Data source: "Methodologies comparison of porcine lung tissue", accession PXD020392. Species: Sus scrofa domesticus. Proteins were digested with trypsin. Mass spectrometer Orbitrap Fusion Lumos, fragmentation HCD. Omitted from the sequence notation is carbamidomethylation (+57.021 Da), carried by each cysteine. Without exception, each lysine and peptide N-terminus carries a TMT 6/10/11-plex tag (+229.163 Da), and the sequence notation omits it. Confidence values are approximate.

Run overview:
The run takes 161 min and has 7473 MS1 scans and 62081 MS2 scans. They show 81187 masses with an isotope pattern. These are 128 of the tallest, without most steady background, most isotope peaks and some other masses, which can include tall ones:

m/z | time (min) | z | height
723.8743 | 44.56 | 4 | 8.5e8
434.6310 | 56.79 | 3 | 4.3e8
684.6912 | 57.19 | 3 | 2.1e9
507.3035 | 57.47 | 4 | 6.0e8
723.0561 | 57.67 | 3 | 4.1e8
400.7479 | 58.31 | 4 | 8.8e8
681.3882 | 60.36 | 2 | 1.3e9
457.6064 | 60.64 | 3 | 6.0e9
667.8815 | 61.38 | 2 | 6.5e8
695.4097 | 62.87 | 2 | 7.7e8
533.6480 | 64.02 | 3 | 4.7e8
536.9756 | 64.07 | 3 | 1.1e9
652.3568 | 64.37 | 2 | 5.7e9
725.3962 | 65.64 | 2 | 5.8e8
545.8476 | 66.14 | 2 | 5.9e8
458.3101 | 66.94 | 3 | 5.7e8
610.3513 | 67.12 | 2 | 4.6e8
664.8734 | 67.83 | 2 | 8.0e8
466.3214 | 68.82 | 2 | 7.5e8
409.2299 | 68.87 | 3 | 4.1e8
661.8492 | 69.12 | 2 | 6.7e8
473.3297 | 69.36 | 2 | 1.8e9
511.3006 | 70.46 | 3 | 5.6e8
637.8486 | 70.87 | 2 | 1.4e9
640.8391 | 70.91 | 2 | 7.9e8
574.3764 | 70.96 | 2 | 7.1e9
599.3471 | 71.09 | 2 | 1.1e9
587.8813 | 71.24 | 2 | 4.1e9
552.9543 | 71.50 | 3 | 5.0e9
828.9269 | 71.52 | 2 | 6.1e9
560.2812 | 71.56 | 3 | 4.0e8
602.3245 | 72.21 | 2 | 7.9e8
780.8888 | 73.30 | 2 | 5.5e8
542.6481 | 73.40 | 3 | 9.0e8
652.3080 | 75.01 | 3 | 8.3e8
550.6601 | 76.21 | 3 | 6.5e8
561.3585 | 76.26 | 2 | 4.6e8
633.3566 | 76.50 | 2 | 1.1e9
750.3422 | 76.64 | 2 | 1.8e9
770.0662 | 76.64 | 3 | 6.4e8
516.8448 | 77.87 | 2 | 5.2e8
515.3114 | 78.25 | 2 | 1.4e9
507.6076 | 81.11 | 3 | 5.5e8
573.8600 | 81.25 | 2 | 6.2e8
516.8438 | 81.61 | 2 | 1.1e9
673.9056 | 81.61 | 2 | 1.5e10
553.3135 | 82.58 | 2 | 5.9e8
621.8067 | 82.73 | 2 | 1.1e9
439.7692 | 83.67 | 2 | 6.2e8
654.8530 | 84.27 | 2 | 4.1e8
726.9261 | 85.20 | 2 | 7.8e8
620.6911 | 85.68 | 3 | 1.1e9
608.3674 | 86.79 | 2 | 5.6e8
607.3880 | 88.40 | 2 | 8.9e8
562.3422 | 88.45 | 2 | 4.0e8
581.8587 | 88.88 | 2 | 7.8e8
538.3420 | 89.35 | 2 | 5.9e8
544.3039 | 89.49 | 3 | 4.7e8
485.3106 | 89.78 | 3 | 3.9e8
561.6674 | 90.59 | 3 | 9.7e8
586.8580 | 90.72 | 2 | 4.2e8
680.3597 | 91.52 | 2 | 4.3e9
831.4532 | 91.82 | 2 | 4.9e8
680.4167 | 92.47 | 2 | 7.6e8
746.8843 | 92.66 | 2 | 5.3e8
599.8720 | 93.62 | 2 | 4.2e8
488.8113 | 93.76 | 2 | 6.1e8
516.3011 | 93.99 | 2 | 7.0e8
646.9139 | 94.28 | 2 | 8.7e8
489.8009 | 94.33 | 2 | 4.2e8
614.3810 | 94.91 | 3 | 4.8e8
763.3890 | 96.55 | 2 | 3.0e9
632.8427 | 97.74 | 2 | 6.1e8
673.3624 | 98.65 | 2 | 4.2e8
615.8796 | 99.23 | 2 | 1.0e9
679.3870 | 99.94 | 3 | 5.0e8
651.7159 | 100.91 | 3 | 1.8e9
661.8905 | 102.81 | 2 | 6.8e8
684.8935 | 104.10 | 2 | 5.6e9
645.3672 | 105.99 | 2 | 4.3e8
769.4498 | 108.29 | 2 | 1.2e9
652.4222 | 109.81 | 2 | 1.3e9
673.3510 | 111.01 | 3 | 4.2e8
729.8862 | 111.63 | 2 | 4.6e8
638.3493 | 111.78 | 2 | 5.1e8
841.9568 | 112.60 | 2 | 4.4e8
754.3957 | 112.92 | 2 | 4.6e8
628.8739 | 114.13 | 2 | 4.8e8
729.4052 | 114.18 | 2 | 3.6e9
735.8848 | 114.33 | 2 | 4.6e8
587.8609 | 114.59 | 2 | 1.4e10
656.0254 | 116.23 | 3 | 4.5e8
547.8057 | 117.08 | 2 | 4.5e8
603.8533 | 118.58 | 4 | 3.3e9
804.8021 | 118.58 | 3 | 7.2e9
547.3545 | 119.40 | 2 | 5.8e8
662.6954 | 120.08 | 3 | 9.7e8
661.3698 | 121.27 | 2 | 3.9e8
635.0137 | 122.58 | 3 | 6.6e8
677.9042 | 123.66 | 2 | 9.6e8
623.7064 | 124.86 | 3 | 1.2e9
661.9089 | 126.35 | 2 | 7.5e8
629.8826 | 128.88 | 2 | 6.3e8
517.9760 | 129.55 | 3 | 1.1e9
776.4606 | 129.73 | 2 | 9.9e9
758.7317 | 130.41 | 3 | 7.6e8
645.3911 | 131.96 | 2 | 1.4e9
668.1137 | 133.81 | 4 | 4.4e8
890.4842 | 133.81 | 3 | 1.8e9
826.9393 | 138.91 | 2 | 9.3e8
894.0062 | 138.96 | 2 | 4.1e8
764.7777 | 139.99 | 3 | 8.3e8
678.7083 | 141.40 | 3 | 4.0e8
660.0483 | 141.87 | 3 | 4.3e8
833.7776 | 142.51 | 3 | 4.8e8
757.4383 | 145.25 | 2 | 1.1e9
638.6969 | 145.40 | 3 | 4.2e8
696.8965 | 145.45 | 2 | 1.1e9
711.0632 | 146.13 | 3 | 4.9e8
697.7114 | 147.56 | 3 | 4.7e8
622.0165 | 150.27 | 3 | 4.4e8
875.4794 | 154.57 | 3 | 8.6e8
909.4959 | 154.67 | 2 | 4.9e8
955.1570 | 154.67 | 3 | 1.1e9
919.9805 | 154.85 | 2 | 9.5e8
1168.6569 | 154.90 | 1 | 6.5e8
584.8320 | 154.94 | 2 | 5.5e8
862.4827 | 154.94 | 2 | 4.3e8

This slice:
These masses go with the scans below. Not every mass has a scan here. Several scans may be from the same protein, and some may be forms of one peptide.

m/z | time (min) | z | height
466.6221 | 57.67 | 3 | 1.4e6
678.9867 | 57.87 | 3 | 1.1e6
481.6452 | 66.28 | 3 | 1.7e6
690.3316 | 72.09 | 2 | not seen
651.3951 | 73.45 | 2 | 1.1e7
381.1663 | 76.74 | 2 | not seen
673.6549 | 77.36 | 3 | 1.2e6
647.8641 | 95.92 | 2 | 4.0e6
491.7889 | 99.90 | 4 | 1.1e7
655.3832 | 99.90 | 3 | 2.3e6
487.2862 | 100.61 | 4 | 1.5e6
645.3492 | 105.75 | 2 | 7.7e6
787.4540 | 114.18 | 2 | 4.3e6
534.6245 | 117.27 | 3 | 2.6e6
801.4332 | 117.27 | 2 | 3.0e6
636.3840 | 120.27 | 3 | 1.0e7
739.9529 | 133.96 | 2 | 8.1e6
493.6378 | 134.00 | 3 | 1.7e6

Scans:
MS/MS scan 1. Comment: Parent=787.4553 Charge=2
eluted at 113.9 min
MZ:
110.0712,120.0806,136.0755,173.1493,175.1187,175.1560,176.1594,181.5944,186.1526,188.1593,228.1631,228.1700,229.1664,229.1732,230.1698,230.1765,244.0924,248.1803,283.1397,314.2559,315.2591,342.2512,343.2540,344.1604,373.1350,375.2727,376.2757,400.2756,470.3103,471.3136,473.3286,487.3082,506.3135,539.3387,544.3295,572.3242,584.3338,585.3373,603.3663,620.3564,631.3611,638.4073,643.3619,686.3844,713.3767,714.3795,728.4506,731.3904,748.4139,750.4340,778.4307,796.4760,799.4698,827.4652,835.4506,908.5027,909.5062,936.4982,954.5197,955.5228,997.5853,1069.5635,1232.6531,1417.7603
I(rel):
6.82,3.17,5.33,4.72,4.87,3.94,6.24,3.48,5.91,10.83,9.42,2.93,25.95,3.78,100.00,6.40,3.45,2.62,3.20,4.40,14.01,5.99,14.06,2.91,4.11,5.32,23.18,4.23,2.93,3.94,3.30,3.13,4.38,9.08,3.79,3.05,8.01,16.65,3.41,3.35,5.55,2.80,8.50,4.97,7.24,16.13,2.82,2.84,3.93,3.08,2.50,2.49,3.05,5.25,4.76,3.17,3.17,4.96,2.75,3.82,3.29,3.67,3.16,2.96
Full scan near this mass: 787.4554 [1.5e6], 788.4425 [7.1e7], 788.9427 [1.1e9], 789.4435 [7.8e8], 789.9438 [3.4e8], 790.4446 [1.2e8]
Peptide matches:
* IGSGSFGTVYK: 0.99
Annotated peaks: intact tag = 230.1698; y_1 = 376.2757; b_1 = 343.2540; a_1 = 315.2591; y_2 = 539.3387; b_5 = 631.3611; Imm-Y = 136.0755; b_8 = 936.4982; b_7 = 835.4506; b_2 = 400.2756; b_4 = 544.3295; a_5 = 603.3663; Imm-F = 120.0806; a_8+i = 909.5062; a_8 = 908.5027; b_3 = 487.3082; a_6 = 750.4340; y_3 = 638.4073; b_6 = 778.4307; y_5 = 796.4760

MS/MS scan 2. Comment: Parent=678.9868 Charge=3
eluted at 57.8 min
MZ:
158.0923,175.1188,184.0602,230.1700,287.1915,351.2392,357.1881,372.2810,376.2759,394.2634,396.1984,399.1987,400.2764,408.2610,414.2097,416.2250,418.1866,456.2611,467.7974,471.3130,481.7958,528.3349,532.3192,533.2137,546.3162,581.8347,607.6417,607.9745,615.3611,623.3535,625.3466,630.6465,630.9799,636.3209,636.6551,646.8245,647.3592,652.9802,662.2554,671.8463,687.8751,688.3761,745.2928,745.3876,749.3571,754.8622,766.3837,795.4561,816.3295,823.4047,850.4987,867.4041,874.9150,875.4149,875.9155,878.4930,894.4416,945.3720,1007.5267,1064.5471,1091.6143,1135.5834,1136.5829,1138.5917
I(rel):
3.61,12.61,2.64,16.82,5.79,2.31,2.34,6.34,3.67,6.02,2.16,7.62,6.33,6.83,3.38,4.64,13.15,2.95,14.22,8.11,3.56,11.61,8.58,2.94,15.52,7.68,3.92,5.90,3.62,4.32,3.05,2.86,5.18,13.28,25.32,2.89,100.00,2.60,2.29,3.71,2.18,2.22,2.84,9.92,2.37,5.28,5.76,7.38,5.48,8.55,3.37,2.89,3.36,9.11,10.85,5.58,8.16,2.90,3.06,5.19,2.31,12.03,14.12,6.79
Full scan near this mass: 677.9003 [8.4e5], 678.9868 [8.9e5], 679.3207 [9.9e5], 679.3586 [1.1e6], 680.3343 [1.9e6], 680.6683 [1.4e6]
Peptide matches:
* KNNFEAM(ox)EDCM(ox)R: 0.90
Annotated peaks: intact tag = 230.1700; b_5^2 = 546.3162; y_3-CH4SO = 418.1866; y_1 = 175.1188; b_6^2 = 581.8347; b_3^2 = 408.2610; y_1-NH3 = 158.0923; b_4^2 = 481.7958; y_4-CH4SO = 533.2137; b_2^2 = 351.2392; y_5-CH4SO = 662.2554

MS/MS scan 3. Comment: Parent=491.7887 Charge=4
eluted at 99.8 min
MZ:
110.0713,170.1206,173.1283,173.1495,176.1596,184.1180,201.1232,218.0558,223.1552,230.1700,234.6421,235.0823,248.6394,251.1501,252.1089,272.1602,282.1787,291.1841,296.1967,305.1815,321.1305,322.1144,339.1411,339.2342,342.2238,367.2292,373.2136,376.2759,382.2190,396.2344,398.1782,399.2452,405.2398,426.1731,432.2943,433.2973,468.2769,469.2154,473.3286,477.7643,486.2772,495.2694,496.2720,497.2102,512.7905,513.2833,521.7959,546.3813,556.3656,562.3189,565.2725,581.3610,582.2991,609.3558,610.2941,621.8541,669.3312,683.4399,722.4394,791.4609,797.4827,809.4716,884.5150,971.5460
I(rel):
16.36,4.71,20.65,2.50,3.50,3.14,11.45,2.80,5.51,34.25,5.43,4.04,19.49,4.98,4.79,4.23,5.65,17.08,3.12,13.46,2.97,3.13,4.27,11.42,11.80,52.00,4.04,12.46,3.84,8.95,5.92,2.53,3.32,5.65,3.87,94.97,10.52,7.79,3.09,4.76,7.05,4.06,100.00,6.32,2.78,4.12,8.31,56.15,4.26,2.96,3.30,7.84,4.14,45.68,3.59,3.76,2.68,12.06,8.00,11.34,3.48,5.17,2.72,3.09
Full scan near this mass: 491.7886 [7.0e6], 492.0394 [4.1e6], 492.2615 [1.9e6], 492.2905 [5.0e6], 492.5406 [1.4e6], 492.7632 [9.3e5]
Peptide matches:
* HELLSLASSNHLGK: 0.99
Annotated peaks: b_2 = 496.2720; y_2 = 433.2973; y_3 = 546.3813; b_1 = 367.2292; b_3 = 609.3558; intact tag = 230.1700; int. LS-CO = 173.1283; b_2^2 = 248.6394; Imm-H = 110.0713; b_3^2 = 305.1815; y_1 = 376.2759; y_4 = 683.4399; y_4^2 = 342.2238; int. LS = 201.1232; a_1 = 339.2342; b_5-H2O = 791.4609; a_2 = 468.2769; b_5-H2O^2 = 396.2344; y_8^2 = 521.7959; b_4 = 722.4394; a_3 = 581.3610; y_7^2 = 486.2772; int. SSNH = 426.1731; int. HL-CO = 223.1552; b_5 = 809.4716; int. HL = 251.1501; int. NH = 252.1089; y_7-NH3^2 = 477.7643; int. SNH = 339.1411; int. SLA = 272.1602; y_8-NH3^2 = 513.2833; y_10^2 = 621.8541; y_5 = 797.4827; b_5^2 = 405.2398; b_1^2 = 184.1180; y_7 = 971.5460; int. SNH-H2O = 321.1305; y_8-H2O^2 = 512.7905; y_6 = 884.5150; y_5^2 = 399.2452

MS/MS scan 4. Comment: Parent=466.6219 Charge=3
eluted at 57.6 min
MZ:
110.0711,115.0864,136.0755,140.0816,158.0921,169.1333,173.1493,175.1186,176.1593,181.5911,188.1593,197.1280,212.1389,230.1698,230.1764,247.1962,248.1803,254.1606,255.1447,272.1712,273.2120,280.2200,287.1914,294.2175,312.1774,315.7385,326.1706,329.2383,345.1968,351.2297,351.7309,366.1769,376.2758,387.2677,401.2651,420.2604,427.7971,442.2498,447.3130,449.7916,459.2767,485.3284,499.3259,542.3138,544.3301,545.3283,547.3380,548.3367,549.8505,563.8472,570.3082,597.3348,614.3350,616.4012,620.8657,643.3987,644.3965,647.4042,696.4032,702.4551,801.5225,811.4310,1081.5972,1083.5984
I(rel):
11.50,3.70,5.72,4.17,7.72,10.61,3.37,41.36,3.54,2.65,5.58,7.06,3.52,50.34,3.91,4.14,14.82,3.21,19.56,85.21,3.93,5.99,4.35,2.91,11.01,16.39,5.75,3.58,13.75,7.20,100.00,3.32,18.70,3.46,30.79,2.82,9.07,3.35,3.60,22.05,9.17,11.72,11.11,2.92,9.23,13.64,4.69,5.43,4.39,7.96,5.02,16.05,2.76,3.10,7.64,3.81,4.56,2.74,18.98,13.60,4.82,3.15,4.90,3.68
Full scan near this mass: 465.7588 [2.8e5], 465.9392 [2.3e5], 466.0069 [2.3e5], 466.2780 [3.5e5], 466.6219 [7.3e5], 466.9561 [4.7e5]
Peptide matches:
* KDVPVEPR: 0.99
Annotated peaks: b_2^2 = 351.7309; y_2 = 272.1712; intact tag = 230.1698; y_1 = 175.1186; b_3^2 = 401.2651; b_4^2 = 449.7916; y_2-NH3 = 255.1447; y_6 = 696.4032; y_5 = 597.3348; b_2 = 702.4551; b_5^2 = 499.3259; int. VP-CO = 169.1333; b_6^2 = 563.8472; y_1-NH3 = 158.0921; int. VP = 197.1280; int. PVE = 326.1706; b_3 = 801.5225; y_2-H2O = 254.1606; y_7 = 811.4310; b_1^2 = 294.2175

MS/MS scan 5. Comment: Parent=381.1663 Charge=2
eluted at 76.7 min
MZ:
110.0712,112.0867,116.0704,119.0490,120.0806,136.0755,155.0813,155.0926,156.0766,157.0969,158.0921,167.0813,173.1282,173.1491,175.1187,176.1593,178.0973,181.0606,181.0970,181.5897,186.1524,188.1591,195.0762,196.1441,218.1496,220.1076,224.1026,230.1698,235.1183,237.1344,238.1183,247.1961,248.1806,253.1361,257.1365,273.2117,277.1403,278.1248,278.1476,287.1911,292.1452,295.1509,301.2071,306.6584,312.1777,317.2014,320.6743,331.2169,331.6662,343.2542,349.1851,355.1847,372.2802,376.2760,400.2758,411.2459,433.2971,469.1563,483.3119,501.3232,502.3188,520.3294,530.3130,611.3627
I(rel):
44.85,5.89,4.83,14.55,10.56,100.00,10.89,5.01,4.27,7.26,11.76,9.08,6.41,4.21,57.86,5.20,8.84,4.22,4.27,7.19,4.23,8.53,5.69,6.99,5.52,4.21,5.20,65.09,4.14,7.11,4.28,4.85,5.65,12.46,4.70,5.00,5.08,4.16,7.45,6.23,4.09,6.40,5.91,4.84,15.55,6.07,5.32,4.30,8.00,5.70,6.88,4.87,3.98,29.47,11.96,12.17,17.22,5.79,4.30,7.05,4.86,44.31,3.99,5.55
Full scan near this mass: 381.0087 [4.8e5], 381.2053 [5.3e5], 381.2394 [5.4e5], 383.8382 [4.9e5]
Peptide matches: unassigned

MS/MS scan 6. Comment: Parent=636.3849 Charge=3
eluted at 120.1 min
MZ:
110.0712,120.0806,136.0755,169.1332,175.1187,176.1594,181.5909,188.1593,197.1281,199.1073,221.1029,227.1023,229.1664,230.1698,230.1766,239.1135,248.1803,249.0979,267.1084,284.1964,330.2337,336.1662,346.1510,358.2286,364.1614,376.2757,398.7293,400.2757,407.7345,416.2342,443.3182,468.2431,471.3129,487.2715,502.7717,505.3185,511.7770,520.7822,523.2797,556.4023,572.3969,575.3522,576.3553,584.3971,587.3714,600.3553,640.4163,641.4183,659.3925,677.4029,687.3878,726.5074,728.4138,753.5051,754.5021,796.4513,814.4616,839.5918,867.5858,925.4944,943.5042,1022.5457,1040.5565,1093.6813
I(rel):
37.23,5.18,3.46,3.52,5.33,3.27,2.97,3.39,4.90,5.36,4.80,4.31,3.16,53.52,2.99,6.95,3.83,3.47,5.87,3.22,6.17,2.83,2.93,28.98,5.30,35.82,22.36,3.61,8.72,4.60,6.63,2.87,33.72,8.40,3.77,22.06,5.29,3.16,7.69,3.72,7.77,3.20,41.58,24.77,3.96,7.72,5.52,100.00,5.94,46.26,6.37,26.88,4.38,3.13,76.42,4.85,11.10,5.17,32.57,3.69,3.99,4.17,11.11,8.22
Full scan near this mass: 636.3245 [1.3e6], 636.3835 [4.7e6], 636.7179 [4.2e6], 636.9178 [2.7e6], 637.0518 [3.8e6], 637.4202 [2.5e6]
Peptide matches:
* QLLGLLPEHTAEK: 0.99
Annotated peaks: b_4 = 641.4183; b_5 = 754.5021; intact tag = 230.1698; y_4 = 677.4029; y_3 = 576.3553; Imm-H = 110.0712; y_1 = 376.2757; b_2 = 471.3129; b_6 = 867.5858; b_1 = 358.2286; a_5 = 726.5074; b_3 = 584.3971; y_5-H2O^2 = 398.7293; y_2 = 505.3185; y_7 = 1040.5565; y_5 = 814.4616; y_5^2 = 407.7345; b_8 = 1093.6813; int. HT = 239.1135; a_2 = 443.3182; a_1 = 330.2337; y_4-H2O = 659.3925; int. EH = 267.1084; int. PE-CO = 199.1073; int. PEH = 364.1614; y_7-H2O^2 = 511.7770; a_6 = 839.5918; y_5-H2O = 796.4513; int. HT-H2O = 221.1029; int. PE = 227.1023; y_7-H2O = 1022.5457; y_6 = 943.5042; a_3 = 556.4023; y_6-H2O = 925.4944; int. EH-H2O = 249.0979; int. LLG = 284.1964; y_7^2 = 520.7822; int. PEH-H2O = 346.1510

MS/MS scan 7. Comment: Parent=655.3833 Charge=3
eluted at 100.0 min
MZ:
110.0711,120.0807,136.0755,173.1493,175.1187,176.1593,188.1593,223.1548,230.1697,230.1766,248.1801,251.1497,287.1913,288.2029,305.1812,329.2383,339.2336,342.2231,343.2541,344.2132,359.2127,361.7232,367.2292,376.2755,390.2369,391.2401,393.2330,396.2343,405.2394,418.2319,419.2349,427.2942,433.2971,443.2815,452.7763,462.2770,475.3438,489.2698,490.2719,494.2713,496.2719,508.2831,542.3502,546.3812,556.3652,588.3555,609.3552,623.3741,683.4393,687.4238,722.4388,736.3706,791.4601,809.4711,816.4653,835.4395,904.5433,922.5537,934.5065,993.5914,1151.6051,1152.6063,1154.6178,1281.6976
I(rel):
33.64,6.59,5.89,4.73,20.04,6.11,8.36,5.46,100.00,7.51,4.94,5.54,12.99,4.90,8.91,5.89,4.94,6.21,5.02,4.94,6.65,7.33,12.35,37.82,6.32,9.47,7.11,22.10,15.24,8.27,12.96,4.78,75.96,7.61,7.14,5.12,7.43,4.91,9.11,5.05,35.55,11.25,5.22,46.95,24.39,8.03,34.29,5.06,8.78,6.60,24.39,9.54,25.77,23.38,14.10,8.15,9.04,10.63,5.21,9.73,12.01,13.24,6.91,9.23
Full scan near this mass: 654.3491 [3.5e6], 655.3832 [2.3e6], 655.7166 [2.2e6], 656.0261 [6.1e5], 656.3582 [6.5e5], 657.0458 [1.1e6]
The same neutral mass as scan 3, in a different charge state and at about the same time. Recurring here: that scan's b_4, b_5, b_5^2, y_1, y_2, y_3, y_4 and y_4^2.
Peptide matches:
* HELLSLASSNHLGK: 0.99
Annotated peaks: intact tag = 230.1697; y_2 = 433.2971; y_3 = 546.3812; y_1 = 376.2755; b_2 = 496.2719; b_3 = 609.3552; Imm-H = 110.0711; b_5-H2O = 791.4601; b_4 = 722.4388; b_5 = 809.4711; b_5-H2O^2 = 396.2343; b_5^2 = 405.2394; b_1 = 367.2292; b_6 = 922.5537; b_7 = 993.5914; b_10 = 1281.6976; b_6-H2O = 904.5433; b_3^2 = 305.1812; y_4 = 683.4393; b_4^2 = 361.7232; b_6-H2O^2 = 452.7763; y_4^2 = 342.2231; int. HL = 251.1497; int. HL-CO = 223.1548; a_1 = 339.2336; int. LLSL = 427.2942

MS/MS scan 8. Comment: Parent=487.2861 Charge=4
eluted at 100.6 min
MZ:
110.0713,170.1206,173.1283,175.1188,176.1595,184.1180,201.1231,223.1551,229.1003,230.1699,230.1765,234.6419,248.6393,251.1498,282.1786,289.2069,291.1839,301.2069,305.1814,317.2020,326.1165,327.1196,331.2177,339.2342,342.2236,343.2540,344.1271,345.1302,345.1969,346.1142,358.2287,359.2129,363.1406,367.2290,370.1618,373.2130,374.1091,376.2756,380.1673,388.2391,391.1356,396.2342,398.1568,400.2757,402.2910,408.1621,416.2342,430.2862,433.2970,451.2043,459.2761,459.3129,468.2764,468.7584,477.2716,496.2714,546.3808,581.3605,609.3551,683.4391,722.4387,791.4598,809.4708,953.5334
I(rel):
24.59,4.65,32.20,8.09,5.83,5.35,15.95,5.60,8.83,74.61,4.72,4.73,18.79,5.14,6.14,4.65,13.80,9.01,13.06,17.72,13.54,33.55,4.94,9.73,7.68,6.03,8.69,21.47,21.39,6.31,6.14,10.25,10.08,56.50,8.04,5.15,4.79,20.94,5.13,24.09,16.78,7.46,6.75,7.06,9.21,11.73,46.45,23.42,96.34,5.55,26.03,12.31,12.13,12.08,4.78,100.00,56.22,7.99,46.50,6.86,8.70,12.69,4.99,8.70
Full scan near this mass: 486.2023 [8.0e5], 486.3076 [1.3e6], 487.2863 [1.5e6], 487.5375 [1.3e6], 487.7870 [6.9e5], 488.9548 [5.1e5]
Peptide matches:
* HELLSLAS(-h2o)SNHLGK: 0.45
* HELLSLASS(-h2o)NHLGK: 0.45
* something unlisted: 0.10
Annotated peaks (first sequence): b_2 = 496.2714; y_2 = 433.2970; intact tag = 230.1699; b_1 = 367.2290; y_3 = 546.3808; b_3 = 609.3551; int. LS-CO = 173.1283; Imm-H = 110.0713; y_1 = 376.2756; b_2^2 = 248.6393; int. LS = 201.1231; b_3^2 = 305.1814; b_5-H2O = 791.4598; a_2 = 468.2764; y_7-NH3^2 = 468.7584; int. S(-h2o)SNH = 408.1621; a_1 = 339.2342; b_4 = 722.4387; y_7 = 953.5334; a_3 = 581.3605; y_4^2 = 342.2236; b_5-H2O^2 = 396.2342; y_4 = 683.4391; int. HL-CO = 223.1551; b_1^2 = 184.1180; int. HL = 251.1498; b_5 = 809.4708; y_7^2 = 477.2716

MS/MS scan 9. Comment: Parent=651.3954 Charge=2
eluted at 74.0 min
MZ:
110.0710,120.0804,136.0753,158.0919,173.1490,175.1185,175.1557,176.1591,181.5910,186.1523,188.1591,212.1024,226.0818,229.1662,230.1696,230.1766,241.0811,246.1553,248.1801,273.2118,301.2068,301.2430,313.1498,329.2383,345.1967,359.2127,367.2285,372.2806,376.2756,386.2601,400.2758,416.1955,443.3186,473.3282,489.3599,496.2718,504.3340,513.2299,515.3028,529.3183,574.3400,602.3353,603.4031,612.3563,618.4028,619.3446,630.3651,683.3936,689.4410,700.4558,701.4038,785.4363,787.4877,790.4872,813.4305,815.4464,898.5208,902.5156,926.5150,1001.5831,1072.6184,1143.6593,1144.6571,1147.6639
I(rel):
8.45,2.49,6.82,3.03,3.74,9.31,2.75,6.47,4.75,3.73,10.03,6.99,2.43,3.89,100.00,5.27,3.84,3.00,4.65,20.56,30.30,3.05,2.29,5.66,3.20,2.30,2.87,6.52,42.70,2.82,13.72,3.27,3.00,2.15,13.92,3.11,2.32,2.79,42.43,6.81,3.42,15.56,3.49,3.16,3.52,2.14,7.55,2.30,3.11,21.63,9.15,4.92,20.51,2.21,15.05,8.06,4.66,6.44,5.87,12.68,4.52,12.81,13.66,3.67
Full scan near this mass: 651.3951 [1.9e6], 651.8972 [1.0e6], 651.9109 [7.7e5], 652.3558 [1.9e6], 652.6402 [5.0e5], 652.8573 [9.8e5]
Peptide matches:
* AVDSPNIK: 0.99
Annotated peaks: intact tag = 230.1696; y_1 = 376.2756; b_3 = 515.3028; b_1 = 301.2068; y_4 = 700.4558; a_1 = 273.2118; y_5 = 787.4877; b_4 = 602.3353; b_6 = 813.4305; y_2 = 489.3599; b_2 = 400.2758; y_7 = 1001.5831; int. PN = 212.1024; a_2 = 372.2806; y_6 = 902.5156; b_7 = 926.5150; a_6 = 785.4363; a_7 = 898.5208; y_3 = 603.4031; a_4 = 574.3400

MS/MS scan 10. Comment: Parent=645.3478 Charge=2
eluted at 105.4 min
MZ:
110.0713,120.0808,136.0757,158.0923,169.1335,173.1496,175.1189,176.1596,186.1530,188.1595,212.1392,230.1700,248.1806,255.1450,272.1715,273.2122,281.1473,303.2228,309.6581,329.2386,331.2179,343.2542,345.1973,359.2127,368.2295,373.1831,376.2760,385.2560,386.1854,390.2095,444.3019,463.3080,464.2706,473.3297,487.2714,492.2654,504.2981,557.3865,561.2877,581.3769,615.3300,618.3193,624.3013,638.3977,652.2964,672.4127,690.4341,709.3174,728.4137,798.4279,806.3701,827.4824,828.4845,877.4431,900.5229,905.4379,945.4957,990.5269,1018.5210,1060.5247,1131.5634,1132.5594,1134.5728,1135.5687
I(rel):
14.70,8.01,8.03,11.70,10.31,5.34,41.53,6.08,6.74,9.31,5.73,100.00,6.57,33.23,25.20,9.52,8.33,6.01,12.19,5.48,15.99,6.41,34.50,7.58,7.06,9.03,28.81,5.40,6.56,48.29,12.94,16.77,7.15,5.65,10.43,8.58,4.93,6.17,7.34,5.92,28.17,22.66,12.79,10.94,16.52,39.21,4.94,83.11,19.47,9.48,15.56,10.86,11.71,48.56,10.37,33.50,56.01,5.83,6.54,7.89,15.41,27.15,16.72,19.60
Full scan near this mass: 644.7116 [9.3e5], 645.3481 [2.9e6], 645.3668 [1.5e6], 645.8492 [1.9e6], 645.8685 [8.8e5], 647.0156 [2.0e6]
Peptide matches:
* DFCGPVLPR: 0.99
Annotated peaks: intact tag = 230.1700; b_4 = 709.3174; y_8 = 945.4957; a_6 = 877.4431; y_1 = 175.1189; b_1 = 345.1973; b_6 = 905.4379; y_2-NH3 = 255.1450; y_2 = 272.1715; b_3 = 652.2964; b_5 = 806.3701; a_3 = 624.3013; y_1-NH3 = 158.0923; y_6 = 638.3977; y_7 = 798.4279; b_2 = 492.2654; Imm-F = 120.0808; a_2 = 464.2706; y_3-NH3 = 368.2295; b_7 = 1018.5210; y_5 = 581.3769; a_7 = 990.5269; y_3 = 385.2560
Likely co-fragmented peptide: EQQIVIQSSGGLSK, 3+, precursor 644.71. Ions: y_1 = 376.2760; y_2 = 463.3080; b_2 = 487.2714; b_3 = 615.3300; y_5 = 690.4341; b_4 = 728.4137; b_5 = 827.4824

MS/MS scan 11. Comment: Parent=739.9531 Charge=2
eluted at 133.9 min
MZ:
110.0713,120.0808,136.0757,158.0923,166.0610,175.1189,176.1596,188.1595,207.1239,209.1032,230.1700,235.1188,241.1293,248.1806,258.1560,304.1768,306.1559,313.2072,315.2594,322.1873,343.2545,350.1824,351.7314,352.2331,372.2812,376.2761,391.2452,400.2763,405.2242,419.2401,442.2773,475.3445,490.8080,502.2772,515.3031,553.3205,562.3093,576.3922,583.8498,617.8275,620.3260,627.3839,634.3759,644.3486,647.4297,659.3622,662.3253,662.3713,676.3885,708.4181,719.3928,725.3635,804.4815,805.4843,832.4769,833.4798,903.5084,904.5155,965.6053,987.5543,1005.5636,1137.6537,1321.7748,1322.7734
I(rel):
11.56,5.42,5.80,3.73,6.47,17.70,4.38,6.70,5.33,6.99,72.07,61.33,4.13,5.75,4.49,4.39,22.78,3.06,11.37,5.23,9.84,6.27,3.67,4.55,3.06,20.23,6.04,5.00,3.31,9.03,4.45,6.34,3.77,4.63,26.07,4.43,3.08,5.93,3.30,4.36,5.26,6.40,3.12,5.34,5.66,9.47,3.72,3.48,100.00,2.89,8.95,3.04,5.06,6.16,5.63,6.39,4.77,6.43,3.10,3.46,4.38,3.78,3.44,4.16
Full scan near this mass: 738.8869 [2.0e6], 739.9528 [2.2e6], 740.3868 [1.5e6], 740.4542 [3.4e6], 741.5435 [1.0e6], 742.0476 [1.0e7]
Peptide matches:
* IGDFGLATVK: 0.99
Annotated peaks: intact tag = 230.1700; b_3 = 515.3031; y_1 = 376.2761; a_1 = 315.2594; b_1 = 343.2545; b_5 = 719.3928; y_2 = 475.3445; y_3 = 576.3922; y_4 = 647.4297; b_6 = 832.4769; Imm-F = 120.0808; a_6 = 804.4815; b_2 = 400.2763; b_7 = 903.5084; b_4 = 662.3713; a_4 = 634.3759; a_2 = 372.2812

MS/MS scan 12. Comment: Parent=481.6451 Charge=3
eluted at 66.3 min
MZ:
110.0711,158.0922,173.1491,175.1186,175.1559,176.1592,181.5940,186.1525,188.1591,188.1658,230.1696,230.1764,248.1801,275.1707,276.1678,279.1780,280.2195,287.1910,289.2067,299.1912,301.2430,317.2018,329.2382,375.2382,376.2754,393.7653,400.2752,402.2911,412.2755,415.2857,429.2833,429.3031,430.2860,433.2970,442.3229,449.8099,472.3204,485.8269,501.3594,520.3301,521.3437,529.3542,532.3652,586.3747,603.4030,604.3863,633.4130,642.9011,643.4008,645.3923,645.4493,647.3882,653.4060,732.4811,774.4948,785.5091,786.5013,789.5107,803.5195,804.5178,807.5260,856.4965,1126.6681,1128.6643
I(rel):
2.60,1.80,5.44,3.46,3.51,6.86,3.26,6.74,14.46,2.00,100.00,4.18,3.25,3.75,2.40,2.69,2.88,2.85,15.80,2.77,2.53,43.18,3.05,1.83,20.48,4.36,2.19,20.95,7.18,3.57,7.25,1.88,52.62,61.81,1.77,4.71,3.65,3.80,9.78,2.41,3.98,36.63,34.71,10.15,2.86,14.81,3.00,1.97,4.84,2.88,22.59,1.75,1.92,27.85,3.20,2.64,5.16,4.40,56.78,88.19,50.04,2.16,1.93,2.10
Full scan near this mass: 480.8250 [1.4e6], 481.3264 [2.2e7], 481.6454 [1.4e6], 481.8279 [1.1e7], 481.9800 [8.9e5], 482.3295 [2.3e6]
Peptide matches:
* KAQALAVAGR: 0.90
Annotated peaks: intact tag = 230.1696; b_4^2 = 429.2833; b_3^2 = 393.7653; b_6^2 = 521.3437; b_5^2 = 485.8269; y_1 = 175.1186; y_9 = 856.4965; y_1-NH3 = 158.0922

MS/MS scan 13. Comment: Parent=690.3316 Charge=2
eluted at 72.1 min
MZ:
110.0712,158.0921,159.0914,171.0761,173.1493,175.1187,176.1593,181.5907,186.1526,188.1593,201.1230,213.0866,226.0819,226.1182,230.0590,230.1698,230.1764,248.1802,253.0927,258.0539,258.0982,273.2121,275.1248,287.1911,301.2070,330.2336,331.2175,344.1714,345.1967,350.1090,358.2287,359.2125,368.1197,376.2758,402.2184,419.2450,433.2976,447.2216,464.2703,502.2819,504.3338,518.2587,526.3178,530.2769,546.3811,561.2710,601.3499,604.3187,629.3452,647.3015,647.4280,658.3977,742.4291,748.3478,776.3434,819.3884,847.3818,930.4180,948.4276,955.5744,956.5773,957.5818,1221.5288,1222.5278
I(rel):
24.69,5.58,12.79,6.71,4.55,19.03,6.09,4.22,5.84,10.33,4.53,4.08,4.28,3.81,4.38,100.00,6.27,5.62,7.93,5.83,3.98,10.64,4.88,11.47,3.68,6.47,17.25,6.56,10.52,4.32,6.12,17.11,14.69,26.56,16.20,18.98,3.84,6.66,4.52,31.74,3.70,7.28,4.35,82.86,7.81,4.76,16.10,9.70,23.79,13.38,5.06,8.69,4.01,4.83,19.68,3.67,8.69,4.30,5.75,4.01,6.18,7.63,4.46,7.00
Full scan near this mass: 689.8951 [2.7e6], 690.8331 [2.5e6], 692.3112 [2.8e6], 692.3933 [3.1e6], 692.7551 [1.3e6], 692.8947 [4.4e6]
Peptide matches:
* GCAEEATAWR: 0.99
Annotated peaks: intact tag = 230.1698; b_5 = 776.3434; y_1 = 175.1187; b_4 = 647.3015; Imm-W = 159.0914; b_1 = 287.1911; y_5 = 604.3187; b_6 = 847.3818; b_3 = 518.2587; b_2 = 447.2216; y_2-NH3 = 344.1714; b_7 = 948.4276; y_1-NH3 = 158.0921; a_5 = 748.3478; b_7-H2O = 930.4180; a_6 = 819.3884

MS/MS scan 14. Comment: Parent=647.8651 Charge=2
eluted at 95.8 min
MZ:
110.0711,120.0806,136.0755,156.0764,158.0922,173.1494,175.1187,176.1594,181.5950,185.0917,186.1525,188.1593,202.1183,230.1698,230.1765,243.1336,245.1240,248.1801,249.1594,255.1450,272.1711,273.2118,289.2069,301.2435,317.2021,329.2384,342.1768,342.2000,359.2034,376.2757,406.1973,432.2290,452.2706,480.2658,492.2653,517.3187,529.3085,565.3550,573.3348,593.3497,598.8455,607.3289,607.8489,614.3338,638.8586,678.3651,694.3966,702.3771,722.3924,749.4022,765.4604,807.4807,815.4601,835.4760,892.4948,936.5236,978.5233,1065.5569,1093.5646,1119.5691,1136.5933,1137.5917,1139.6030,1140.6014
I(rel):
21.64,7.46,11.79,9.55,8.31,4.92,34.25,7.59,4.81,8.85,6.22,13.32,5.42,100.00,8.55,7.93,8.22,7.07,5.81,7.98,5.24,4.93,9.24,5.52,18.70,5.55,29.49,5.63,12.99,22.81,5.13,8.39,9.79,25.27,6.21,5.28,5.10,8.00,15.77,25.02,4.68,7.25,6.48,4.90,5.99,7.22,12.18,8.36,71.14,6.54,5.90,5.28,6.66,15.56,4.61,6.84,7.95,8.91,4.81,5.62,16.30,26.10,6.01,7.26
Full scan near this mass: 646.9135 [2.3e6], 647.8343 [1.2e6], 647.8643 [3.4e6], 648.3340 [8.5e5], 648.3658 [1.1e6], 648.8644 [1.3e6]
Peptide matches:
* SYLEITPSR: 0.99
Annotated peaks: intact tag = 230.1698; b_4 = 722.3924; y_1 = 175.1187; y_3-NH3 = 342.1768; b_2 = 480.2658; b_3 = 593.3497; b_1 = 317.2021; y_5 = 573.3348; b_5 = 835.4760; y_3 = 359.2034; a_4 = 694.3966; Imm-Y = 136.0755; a_2 = 452.2706; a_1 = 289.2069; int. PS = 185.0917; y_6 = 702.3771; y_1-NH3 = 158.0922; y_2-NH3 = 245.1240; a_3 = 565.3550; y_8 = 978.5233; int. LE = 243.1336; b_6 = 936.5236; y_7 = 815.4601; precursor-H2O^2 = 638.8586; a_5 = 807.4807; int. YLE = 406.1973

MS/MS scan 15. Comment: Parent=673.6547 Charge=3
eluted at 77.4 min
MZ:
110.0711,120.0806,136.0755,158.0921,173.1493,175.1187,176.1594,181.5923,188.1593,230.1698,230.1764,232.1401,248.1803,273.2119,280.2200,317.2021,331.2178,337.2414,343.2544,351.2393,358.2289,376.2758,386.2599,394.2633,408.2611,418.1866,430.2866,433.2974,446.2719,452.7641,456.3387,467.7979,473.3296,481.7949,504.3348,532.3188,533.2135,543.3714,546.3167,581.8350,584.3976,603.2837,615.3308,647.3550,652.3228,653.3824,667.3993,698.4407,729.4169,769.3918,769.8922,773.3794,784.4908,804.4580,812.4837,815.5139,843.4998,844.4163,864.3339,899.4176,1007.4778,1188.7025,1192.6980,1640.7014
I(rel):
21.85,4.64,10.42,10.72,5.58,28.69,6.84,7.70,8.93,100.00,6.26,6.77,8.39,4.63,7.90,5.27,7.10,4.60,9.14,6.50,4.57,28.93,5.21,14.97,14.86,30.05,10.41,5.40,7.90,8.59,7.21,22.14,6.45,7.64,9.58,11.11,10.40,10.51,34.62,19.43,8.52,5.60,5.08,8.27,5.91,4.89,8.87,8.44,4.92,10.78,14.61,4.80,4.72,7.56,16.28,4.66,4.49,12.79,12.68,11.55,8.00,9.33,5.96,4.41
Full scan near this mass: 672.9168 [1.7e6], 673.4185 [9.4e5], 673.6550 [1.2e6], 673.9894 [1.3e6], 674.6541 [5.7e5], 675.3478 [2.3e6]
Against scan 2, this peptide measures about 16.00 Da lighter. Shared peaks include scan 2's b_2^2, b_3^2, b_4^2, b_5^2, b_6^2 and y_1.
Peptide matches:
* KNNFEAMEDCM(ox)R: 0.95
Annotated peaks: intact tag = 230.1698; b_5^2 = 546.3167; y_3-CH4SO = 418.1866; y_1 = 175.1187; b_6^2 = 581.8350; b_3^2 = 408.2611; b_9^2+i = 769.8922; y_7-CH4SO = 864.3339; b_9^2 = 769.3918; y_1-NH3 = 158.0921; y_4-CH4SO = 533.2135; b_7^2 = 647.3550; b_4^2 = 481.7949; b_2^2 = 351.2393; precursor-CH4SO^3 = 652.3228; b_3 = 815.5139; Imm-F = 120.0806

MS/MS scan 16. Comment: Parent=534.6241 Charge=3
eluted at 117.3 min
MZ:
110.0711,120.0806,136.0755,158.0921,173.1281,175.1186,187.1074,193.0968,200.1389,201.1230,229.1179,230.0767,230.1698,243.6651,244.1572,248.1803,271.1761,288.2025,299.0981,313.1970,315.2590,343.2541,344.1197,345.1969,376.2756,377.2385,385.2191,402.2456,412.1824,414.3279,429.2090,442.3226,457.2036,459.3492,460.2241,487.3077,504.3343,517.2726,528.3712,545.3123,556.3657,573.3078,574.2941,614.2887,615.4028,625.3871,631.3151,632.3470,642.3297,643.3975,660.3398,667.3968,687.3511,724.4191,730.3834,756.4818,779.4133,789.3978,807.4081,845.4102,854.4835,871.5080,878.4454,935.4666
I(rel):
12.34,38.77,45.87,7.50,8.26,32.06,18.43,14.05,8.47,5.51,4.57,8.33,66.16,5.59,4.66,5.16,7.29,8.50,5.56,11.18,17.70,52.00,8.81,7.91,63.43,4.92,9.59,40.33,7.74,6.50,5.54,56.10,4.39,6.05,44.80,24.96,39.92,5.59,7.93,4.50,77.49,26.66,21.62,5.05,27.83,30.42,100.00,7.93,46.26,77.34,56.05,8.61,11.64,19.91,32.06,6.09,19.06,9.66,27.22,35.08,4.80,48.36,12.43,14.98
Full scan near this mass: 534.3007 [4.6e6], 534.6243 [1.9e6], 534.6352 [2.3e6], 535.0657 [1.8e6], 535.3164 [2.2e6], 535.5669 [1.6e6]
Peptide matches:
* DDLSFAGYQK: 0.99
Annotated peaks: intact tag = 230.1698; y_1 = 376.2756; b_4 = 660.3398; b_4-H2O = 642.3297; Imm-Y = 136.0755; b_2 = 460.2241; y_2 = 504.3343; Imm-F = 120.0806; b_5 = 807.4081; b_3 = 573.3078; y_2-NH3 = 487.3077; y_4 = 724.4191; a_5 = 779.4133; b_7 = 935.4666; b_6 = 878.4454; b_5-H2O = 789.3978; y_3 = 667.3968; a_4 = 632.3470; b_1 = 345.1969; y_2-NH3^2 = 244.1572; a_3 = 545.3123

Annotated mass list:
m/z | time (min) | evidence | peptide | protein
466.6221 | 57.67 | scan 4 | KDVPVEPR | ITIH5
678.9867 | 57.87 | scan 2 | KNNFEAM(ox)EDCM(ox)R | BPTI/Kunitz inhibitor domain-containing protein (A0A8D1APY6)
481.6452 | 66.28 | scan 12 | KAQALAVAGR | ITIH5
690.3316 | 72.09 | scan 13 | GCAEEATAWR | TMEM201
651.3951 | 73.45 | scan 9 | AVDSPNIK | ATP-dependent RNA helicase DHX30 (A0A480MFS4)
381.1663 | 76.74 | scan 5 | unknown | -
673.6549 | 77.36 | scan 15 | KNNFEAMEDCM(ox)R | BPTI/Kunitz inhibitor domain-containing protein (A0A8D1APY6)
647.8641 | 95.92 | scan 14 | SYLEITPSR | ITIH5
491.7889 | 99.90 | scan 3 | HELLSLASSNHLGK | EIF3H
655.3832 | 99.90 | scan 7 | HELLSLASSNHLGK | EIF3H
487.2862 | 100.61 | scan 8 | HELLSLAS(-h2o)SNHLGK (site uncertain) | EIF3H
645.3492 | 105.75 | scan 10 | DFCGPVLPR | BPTI/Kunitz inhibitor domain-containing protein (A0A8D1APY6)
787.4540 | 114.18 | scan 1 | IGSGSFGTVYK | BRAF
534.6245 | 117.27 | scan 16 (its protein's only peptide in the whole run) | DDLSFAGYQK | TWF2 (rests on one peptide)
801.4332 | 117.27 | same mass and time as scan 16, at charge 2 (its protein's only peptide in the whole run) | DDLSFAGYQK | TWF2 (rests on one peptide)
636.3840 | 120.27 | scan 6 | QLLGLLPEHTAEK | TMEM201
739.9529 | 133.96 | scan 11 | IGDFGLATVK | BRAF
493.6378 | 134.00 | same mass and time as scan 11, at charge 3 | IGDFGLATVK | BRAF

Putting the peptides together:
- Scans 1 and 11: 2 peptides of non-specific serine/threonine protein kinase (BRAF, A0A4X1V816). These scans cover residues 500-510 and 629-638 of its 804 residues.
- Scans 2, 10 and 15: 2 peptides of BPTI/Kunitz inhibitor domain-containing protein (LOC100158011, A0A8D1APY6). These scans cover residues 108-119 and 126-134 of its 138 residues.
- Scans 4, 12 and 14: 3 peptides of Inter-alpha-trypsin inhibitor heavy chain H5 (ITIH5, K9J4W0). These scans cover residues 543-550, 604-613 and 756-764 of its 944 residues.
- Scans 6 and 13: 2 peptides of Transmembrane protein 201 (TMEM201, A0A8D1F0Q1). These scans cover residues 285-297 and 637-646 of its 678 residues.